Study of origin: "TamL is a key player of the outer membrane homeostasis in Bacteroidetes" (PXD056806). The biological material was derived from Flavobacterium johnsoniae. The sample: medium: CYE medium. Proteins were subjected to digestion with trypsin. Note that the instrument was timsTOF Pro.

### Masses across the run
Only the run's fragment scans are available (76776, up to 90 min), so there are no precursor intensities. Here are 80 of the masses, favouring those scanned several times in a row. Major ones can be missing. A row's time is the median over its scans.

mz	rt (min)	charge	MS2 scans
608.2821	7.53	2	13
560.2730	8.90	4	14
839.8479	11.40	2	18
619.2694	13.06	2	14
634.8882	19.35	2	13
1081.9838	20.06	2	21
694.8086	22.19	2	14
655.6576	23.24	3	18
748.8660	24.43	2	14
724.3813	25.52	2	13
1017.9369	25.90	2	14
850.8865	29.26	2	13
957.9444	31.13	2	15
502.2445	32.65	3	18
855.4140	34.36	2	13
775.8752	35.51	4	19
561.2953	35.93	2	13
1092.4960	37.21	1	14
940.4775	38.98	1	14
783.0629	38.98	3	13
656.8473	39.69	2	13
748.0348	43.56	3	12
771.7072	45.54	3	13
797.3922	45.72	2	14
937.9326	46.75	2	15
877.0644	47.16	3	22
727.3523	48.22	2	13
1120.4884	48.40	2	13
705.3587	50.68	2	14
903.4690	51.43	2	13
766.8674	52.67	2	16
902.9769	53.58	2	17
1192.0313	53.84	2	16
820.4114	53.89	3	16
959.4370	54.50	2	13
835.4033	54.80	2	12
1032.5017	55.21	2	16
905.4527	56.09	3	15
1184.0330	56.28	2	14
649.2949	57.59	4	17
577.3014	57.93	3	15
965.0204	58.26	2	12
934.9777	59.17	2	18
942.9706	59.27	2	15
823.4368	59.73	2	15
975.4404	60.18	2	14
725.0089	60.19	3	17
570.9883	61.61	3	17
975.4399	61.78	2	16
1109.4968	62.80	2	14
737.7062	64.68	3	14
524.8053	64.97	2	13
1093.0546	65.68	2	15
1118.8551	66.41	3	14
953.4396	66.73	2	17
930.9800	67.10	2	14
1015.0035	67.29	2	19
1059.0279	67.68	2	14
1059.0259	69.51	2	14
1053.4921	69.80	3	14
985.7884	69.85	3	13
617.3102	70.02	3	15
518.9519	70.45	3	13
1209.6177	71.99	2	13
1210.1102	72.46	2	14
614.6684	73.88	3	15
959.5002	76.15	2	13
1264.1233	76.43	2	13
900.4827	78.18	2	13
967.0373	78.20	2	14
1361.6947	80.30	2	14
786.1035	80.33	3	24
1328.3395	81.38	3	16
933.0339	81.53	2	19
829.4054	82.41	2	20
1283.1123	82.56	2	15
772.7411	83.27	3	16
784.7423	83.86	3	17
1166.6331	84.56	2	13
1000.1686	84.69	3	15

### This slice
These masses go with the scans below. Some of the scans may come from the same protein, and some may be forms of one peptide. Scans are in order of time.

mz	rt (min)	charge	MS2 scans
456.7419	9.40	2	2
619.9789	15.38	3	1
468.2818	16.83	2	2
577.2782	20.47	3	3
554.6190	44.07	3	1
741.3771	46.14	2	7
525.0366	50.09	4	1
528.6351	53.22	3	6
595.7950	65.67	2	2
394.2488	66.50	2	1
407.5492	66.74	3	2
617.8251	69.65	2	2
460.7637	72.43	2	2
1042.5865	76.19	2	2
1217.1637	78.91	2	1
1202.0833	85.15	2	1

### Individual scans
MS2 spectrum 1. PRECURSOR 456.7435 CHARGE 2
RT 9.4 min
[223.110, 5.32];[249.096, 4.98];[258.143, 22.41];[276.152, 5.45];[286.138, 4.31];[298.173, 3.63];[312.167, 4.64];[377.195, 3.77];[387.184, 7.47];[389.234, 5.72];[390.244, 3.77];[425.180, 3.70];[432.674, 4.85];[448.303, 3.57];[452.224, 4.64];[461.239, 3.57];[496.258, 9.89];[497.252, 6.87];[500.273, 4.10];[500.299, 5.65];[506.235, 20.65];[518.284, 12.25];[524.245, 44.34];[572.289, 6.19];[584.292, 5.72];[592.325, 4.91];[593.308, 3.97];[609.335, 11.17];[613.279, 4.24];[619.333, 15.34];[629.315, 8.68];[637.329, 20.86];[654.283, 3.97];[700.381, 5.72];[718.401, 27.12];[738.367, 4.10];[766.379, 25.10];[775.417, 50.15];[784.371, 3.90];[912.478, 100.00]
Peaks accounted for: y2 (276.152), y3 (389.234), y4 (518.284), y5 (619.333), y6 (718.401), y7 (775.417), b5 (524.245), b6 (637.329), b7 (766.379), y2-H2O (258.143), y4-H2O (500.273), y6-H2O (700.381), b4-H2O (377.195), b5-H2O (506.235), a6 (609.335), precursor (912.478), internal GVTE (387.184)
ID: HGVTEIEK (confidence 99%)
Source protein: Peptidase family U32 (Fjoh_1744, A5FJ37)

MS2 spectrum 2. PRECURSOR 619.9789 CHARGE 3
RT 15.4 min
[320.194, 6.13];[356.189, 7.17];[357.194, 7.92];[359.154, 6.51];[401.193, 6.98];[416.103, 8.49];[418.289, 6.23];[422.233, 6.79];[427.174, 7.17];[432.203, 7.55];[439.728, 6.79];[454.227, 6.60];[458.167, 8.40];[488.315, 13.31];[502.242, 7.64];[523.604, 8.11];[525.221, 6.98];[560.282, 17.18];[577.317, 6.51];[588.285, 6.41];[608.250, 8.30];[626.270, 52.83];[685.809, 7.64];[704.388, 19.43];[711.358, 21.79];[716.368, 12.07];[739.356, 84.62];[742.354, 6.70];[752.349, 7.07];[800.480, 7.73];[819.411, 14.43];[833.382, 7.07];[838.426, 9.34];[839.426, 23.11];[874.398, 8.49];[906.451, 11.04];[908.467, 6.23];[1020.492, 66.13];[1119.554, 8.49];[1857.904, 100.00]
Peaks accounted for: y5 (488.315), y7 (704.388), y8 (819.411), y9 (906.451), y11 (1020.492), y12 (1119.554), y12(2+) (560.282), y16(2+) (716.368), y17(3+) (523.604), b4 (427.174), b7 (626.270), b8 (739.356), b9 (838.426), b15(2+) (685.809), y11-NH3(2+) (502.242), b7-H2O (608.250), a8 (711.358), precursor (1857.904), internal DTAA (359.154)
ID: TMGHAGAIVGGSDDTAAAKK (confidence 90%)
Source protein: Succinate--CoA ligase [ADP-forming] subunit alpha (sucD, A5FFV4)

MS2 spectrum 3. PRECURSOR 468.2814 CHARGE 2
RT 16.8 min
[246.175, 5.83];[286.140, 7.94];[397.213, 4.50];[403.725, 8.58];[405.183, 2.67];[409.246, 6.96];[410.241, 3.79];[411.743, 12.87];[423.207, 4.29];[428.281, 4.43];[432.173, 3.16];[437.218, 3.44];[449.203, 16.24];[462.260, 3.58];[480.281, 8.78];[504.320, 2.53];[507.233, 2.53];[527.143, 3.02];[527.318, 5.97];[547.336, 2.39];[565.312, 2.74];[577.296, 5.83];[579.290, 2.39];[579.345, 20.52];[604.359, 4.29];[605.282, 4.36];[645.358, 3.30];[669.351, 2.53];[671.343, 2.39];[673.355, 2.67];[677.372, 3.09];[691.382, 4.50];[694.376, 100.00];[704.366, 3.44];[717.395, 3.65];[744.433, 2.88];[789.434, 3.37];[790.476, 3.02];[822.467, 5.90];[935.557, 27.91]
Peaks accounted for: y3 (409.246), y4 (480.281), y5 (579.345), y6 (694.376), y7 (822.467), y7(2+) (411.743), b5 (527.318), b6-NH3 (673.355), precursor (935.557), internal DVA (286.140), internal DVAY (449.203)
ID: LKDVAYVK (confidence 99%)
Source protein: Peptidase family U32 (Fjoh_1744, A5FJ37)

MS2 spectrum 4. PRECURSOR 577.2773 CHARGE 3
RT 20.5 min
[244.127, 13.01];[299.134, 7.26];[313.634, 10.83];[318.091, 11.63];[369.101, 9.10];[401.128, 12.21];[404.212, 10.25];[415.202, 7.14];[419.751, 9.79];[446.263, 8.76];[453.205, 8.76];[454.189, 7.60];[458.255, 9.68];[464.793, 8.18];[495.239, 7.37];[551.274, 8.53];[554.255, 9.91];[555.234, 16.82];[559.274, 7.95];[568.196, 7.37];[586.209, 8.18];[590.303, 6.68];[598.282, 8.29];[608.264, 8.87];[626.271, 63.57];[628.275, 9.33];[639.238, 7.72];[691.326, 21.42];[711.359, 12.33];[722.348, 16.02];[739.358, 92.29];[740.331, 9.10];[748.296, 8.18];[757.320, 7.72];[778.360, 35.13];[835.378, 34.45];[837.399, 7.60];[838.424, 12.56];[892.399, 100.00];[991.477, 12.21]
Against scan 2, the neutral mass is about 128.10 Da lighter. The peaks in common include that scan's b7, b8 and b9. Moved by the same mass: that scan's y9 to 778.360 (y8 here), y11 to 892.399 (y10 here).
Peaks accounted for: y7 (691.326), y8 (778.360), y9 (835.378), y10 (892.399), y11 (991.477), b6 (555.234), b7 (626.271), b8 (739.358), b9 (838.424), y6-NH3 (559.274), b7-H2O (608.264), a8 (711.359), internal TAA (244.127), internal SDD (318.091)
ID: TMGHAGAIVGGSDDTAAAK (confidence 90%)
Source protein: Succinate--CoA ligase [ADP-forming] subunit alpha (sucD, A5FFV4)

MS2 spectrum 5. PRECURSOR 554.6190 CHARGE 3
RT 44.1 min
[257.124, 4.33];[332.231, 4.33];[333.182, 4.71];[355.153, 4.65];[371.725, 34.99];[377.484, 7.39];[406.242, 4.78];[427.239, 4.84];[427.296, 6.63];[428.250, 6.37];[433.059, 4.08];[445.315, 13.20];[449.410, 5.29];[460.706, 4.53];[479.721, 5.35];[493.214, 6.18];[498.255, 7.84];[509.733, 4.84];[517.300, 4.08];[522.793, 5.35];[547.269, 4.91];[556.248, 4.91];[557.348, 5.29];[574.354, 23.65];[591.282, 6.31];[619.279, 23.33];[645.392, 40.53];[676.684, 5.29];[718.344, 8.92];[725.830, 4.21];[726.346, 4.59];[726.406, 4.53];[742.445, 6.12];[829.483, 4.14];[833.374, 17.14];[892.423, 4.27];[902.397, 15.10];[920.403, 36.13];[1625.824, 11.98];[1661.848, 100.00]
Peaks accounted for: y3 (332.231), y4 (445.315), y5 (574.354), y6 (645.392), y7 (742.445), y7(2+) (371.725), y8 (829.483), b6 (619.279), b7 (718.344), b8 (833.374), b9 (920.403), b9(2+) (460.706), y8-H2O(2+) (406.242), b9-H2O (902.397), a6 (591.282), precursor (1661.848), internal EIGK (428.250)
ID: DN(-17.03)GIHVVDSPAEIGKK (confidence 65%) / something else (confidence 35%)
Source protein: Succinate--CoA ligase [ADP-forming] subunit alpha (sucD, A5FFV4), if the peptide is right

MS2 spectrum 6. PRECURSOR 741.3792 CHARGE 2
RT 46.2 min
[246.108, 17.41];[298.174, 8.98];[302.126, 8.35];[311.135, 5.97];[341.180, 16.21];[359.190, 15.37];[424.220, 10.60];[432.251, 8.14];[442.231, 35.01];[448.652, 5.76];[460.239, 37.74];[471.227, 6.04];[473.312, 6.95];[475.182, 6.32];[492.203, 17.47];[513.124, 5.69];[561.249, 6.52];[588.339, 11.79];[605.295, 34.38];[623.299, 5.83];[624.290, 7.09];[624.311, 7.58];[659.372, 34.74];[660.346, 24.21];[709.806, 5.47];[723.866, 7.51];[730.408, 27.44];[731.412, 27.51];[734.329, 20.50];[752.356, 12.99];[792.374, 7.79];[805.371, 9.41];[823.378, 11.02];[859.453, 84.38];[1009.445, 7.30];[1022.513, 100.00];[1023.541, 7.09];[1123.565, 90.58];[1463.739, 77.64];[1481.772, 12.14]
Peaks accounted for: y4 (473.312), y5 (588.339), y6 (659.372), y7 (730.408), y8 (859.453), y9 (1022.513), y10 (1123.565), b3 (246.108), b4 (359.190), b5 (460.239), b6 (623.299), b7 (752.356), b8 (823.378), b10 (1009.445), y12-H2O(2+) (660.346), b4-H2O (341.180), b5-H2O (442.231), b6-H2O (605.295), b7-H2O (734.329), b8-H2O (805.371)
ID: SGTLTYEAADQVVK (confidence 99%)
Source protein: Succinate--CoA ligase [ADP-forming] subunit alpha (sucD, A5FFV4)

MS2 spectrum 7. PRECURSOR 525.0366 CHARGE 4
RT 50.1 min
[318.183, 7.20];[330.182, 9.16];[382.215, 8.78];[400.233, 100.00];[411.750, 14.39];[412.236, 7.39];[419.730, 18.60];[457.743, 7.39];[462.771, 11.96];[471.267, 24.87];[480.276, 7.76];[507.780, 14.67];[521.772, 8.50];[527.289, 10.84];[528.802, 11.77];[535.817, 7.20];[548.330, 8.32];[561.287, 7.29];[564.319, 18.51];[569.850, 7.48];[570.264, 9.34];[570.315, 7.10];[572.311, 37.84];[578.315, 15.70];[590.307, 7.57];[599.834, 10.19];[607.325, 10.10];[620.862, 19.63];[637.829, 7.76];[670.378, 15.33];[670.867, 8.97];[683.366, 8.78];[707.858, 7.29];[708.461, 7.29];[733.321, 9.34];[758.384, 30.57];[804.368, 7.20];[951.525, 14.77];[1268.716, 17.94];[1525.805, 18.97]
Peaks accounted for: y4 (400.233), y5 (471.267), y6 (572.311), y8 (758.384), b8(2+) (419.730), b9 (951.525), b11(2+) (578.315), b12 (1268.716), b13(2+) (670.378), b15 (1525.805), y14-H2O(2+) (670.867), internal IGF (318.183)
ID: ADGNRKPVIGFIAGETAPAGR (confidence 90%)
Source protein: Succinate--CoA ligase [ADP-forming] subunit alpha (sucD, A5FFV4)

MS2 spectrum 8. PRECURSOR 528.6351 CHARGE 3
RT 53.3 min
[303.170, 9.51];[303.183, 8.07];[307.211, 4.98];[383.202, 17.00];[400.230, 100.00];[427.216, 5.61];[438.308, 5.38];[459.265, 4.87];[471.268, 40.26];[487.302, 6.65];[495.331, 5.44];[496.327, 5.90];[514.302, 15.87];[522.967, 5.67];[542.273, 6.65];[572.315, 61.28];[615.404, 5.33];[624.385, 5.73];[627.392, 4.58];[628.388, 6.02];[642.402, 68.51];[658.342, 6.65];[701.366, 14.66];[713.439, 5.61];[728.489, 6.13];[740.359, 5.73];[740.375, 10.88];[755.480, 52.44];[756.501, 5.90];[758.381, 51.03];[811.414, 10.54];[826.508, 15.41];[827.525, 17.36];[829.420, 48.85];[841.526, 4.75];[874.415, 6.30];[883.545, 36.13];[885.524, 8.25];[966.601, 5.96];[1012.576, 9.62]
Compared with scan 7, this peptide measures about 513.23 Da lighter. Recurring here: that scan's y4, y5, y6 and y8. Shifted by that mass: that scan's b12 to 755.480 (b7 here), b15 to 1012.576 (b10 here).
Peaks accounted for: y3 (303.183), y4 (400.230), y5 (471.268), y6 (572.315), y7 (701.366), y8 (758.381), y9 (829.420), b4 (438.308), b5 (495.331), b6 (642.402), b7 (755.480), b8 (826.508), b9 (883.545), b10 (1012.576), y4-NH3 (383.202), y8-H2O (740.375), y9-H2O (811.414), b3-H2O (307.211), b6-H2O (624.385), precursor-NH3(3+) (522.967), internal PVIGF (514.302), internal PVIGFI (627.392)
ID: KPVIGFIAGETAPAGR (confidence 99%)
Source protein: Succinate--CoA ligase [ADP-forming] subunit alpha (sucD, A5FFV4)

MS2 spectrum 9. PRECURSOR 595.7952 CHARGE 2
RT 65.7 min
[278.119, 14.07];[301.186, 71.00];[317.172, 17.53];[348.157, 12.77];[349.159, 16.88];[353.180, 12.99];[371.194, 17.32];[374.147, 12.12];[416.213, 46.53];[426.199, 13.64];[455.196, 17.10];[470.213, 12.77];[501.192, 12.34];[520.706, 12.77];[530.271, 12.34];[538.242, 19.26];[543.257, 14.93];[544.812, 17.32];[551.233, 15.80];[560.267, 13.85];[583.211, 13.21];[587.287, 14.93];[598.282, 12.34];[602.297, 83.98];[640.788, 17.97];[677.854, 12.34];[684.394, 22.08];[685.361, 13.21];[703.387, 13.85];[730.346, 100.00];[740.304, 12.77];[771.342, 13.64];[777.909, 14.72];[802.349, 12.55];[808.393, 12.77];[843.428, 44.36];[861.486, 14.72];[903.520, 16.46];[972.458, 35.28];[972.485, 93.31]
Peaks accounted for: y3 (301.186), y4 (416.213), y5 (602.297), y6 (730.346), y7 (843.428), y8 (972.485), y9(2+) (560.267), b3 (348.157), precursor-NH3(2+) (587.287), internal ELQ-H2O (353.180), internal ELQ (371.194), internal LQWD (543.257)
ID: AFELQWDPGK (confidence 99%)
Source protein: Peptidase family U32 (Fjoh_1744, A5FJ37)

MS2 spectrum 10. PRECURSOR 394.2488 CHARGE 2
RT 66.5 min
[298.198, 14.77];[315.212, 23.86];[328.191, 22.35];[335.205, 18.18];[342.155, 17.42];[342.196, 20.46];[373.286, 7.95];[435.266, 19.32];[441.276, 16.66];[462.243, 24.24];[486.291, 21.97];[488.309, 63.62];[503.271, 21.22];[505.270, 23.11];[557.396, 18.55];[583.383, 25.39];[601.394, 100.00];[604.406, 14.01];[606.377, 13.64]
Peaks accounted for: y3 (373.286), y4 (488.309), y5 (601.394), y5-H2O (583.383)
ID: SVLDIIK (confidence 50%) / SVLDLIK (confidence 50%)
These differ only by I and L, which have the same mass.
Source protein: Formiminoglutamase (SAMN05444388_10242, A0A1M5ICE9)

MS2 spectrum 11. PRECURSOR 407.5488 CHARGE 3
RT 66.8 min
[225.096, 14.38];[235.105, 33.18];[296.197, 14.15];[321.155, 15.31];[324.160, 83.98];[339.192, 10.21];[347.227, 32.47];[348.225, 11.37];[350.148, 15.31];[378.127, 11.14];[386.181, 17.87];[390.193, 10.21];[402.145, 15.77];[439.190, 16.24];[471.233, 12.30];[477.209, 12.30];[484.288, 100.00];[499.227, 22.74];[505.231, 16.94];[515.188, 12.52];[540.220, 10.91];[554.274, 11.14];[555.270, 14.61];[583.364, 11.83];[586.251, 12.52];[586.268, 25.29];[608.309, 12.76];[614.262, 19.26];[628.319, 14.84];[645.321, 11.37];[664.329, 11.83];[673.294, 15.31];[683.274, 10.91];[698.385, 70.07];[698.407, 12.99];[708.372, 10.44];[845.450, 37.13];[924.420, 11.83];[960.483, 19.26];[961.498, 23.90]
Peaks accounted for: y3 (347.227), y4 (484.288), y5 (583.364), y6 (698.385), y7 (845.450), y8 (960.483), y9(2+) (554.274), internal DFD (378.127), internal FDVH (499.227)
ID: LFDFDVHSLK (confidence 99%)
Source protein: Hypothetical lipoprotein (Fjoh_1342, A5FK97)

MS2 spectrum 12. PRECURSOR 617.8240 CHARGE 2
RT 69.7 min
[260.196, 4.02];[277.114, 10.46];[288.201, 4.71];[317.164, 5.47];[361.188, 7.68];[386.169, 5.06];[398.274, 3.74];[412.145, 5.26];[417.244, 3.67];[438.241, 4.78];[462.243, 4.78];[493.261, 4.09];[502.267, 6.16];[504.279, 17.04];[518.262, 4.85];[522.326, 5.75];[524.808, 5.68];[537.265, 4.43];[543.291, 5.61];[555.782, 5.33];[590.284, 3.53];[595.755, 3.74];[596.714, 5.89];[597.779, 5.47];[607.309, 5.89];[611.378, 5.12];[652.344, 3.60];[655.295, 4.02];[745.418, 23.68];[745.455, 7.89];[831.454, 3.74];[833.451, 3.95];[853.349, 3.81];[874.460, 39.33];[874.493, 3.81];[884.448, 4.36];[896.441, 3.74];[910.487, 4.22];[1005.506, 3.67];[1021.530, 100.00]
Peaks accounted for: y2 (288.201), y3 (417.244), y4 (504.279), y6 (745.418), y7 (874.460), y8 (1021.530), b3 (361.188), y8-H2O(2+) (502.267), internal FEQL (518.262)
ID: NVFEQLSEIR (confidence 99%)
Source protein: Peptidase family U32 (Fjoh_1744, A5FJ37)

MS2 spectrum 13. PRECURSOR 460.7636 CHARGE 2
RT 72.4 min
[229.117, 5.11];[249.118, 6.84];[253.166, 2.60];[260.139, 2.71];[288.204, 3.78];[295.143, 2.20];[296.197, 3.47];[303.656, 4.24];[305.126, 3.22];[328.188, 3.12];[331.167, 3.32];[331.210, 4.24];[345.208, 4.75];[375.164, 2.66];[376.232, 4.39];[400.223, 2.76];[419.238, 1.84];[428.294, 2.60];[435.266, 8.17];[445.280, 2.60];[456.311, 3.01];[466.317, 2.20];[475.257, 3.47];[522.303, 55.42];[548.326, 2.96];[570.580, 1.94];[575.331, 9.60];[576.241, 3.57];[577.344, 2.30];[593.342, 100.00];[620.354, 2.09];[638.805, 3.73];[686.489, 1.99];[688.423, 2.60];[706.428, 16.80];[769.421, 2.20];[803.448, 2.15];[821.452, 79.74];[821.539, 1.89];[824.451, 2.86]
Peaks accounted for: y2 (288.204), y3 (435.266), y4 (522.303), y5 (593.342), y6 (706.428), y7 (821.452), b3 (328.188), y5-H2O (575.331), y6-H2O (688.423), y6-NH3(2+) (345.208), y7-H2O (803.448), internal DI (229.117)
ID: VDIASFLR (confidence 99%)
Source protein: Hypothetical lipoprotein (Fjoh_1342, A5FK97)

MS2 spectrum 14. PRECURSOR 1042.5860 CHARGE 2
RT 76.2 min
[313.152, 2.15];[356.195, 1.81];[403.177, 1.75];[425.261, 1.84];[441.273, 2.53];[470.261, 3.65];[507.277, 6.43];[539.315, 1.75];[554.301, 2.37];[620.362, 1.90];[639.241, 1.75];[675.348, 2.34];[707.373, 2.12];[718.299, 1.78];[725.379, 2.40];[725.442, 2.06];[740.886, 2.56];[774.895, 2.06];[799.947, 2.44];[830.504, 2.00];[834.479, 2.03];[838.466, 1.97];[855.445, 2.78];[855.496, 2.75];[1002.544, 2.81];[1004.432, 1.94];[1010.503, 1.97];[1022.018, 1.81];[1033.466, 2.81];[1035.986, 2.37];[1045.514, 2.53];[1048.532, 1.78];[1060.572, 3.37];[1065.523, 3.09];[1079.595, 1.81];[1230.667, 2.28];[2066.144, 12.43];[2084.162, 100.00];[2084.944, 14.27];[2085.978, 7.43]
Peaks accounted for: y5 (507.277), y6 (620.362), y8 (830.504), y10 (1002.544), b4 (356.195), b9 (855.496), y17-NH3(2+) (799.947), b8-NH3 (725.379), b9-NH3 (838.466), precursor (2084.162)
ID: QGLGITTAIGIGGDPIIGTTTK (confidence 90%)
Source protein: Succinate--CoA ligase [ADP-forming] subunit alpha (sucD, A5FFV4)

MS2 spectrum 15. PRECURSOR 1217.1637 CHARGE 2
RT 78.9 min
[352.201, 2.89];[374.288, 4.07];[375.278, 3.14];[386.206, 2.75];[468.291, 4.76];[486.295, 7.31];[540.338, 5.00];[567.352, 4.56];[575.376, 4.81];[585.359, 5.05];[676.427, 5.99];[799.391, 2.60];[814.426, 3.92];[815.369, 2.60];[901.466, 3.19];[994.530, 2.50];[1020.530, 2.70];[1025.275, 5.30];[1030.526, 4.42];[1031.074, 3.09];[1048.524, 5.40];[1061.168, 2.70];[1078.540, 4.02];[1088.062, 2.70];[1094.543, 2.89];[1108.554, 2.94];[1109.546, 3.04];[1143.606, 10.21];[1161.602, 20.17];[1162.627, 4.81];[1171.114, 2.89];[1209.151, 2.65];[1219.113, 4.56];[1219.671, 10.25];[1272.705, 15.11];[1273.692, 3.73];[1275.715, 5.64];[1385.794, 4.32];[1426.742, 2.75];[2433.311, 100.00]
Peaks accounted for: y5 (575.376), y6 (676.427), y11 (1272.705), y12 (1385.794), y18(2+) (1031.074), b5 (486.295), b6 (585.359), b8 (814.426), b9 (901.466), b10 (1048.524), b11 (1161.602), b5-H2O (468.291), b6-H2O (567.352), b10-H2O (1030.526), b11-H2O (1143.606), a10 (1020.530), precursor (2433.311)
ID: ATVTIVNDSFIPEQEITTTLIK (confidence 90%)
Source protein: UDP-3-O-acylglucosamine N-acyltransferase (lpxD, A0A1M5SPK6)

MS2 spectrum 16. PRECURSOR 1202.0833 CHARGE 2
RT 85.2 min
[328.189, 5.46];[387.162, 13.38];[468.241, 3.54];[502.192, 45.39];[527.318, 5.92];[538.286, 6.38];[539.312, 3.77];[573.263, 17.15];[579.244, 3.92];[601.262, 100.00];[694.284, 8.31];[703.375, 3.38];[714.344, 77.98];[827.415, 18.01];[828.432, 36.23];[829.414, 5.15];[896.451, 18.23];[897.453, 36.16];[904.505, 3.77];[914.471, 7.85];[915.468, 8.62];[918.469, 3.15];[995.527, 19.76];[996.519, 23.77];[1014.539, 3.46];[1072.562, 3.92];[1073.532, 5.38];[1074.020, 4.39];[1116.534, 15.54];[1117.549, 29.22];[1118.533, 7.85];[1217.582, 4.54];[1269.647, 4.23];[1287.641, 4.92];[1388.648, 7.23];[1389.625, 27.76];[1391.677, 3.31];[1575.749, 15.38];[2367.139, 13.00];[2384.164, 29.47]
Peaks accounted for: -
ID: none found

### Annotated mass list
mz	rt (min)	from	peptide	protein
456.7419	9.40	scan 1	HGVTEIEK	Peptidase family U32 (A5FJ37)
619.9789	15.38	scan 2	TMGHAGAIVGGSDDTAAAKK	sucD
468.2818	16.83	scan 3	LKDVAYVK	Peptidase family U32 (A5FJ37)
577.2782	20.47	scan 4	TMGHAGAIVGGSDDTAAAK	sucD
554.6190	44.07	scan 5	DN(-17.03)GIHVVDSPAEIGKK (uncertain)	sucD, if the peptide is right
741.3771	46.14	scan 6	SGTLTYEAADQVVK	sucD
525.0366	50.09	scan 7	ADGNRKPVIGFIAGETAPAGR	sucD
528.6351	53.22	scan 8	KPVIGFIAGETAPAGR	sucD
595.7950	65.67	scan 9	AFELQWDPGK	Peptidase family U32 (A5FJ37)
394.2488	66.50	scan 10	SVLDIIK (I or L uncertain)	Formiminoglutamase (A0A1M5ICE9)
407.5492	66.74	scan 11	LFDFDVHSLK	Hypothetical lipoprotein (A5FK97)
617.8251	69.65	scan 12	NVFEQLSEIR	Peptidase family U32 (A5FJ37)
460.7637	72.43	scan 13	VDIASFLR	Hypothetical lipoprotein (A5FK97)
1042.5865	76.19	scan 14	QGLGITTAIGIGGDPIIGTTTK	sucD
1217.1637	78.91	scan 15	ATVTIVNDSFIPEQEITTTLIK	lpxD
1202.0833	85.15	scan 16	unassigned	-

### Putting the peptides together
- Scans 1, 3, 9 and 12: 4 peptides of Peptidase family U32 (Fjoh_1744, A5FJ37). These scans cover residues 242-249, 485-494 and 535-552 of its 622 residues.
- Scans 2, 4, 6, 7, 8 and 14: 6 peptides of Succinate--CoA ligase [ADP-forming] subunit alpha (sucD, A5FFV4). These scans cover residues 154-189 and 224-264 of its 290 residues. Scan 5 may belong here too.
- Scans 11 and 13: 2 peptides of Hypothetical lipoprotein (Fjoh_1342, A5FK97). These scans cover residues 191-200 and 643-650 of its 820 residues.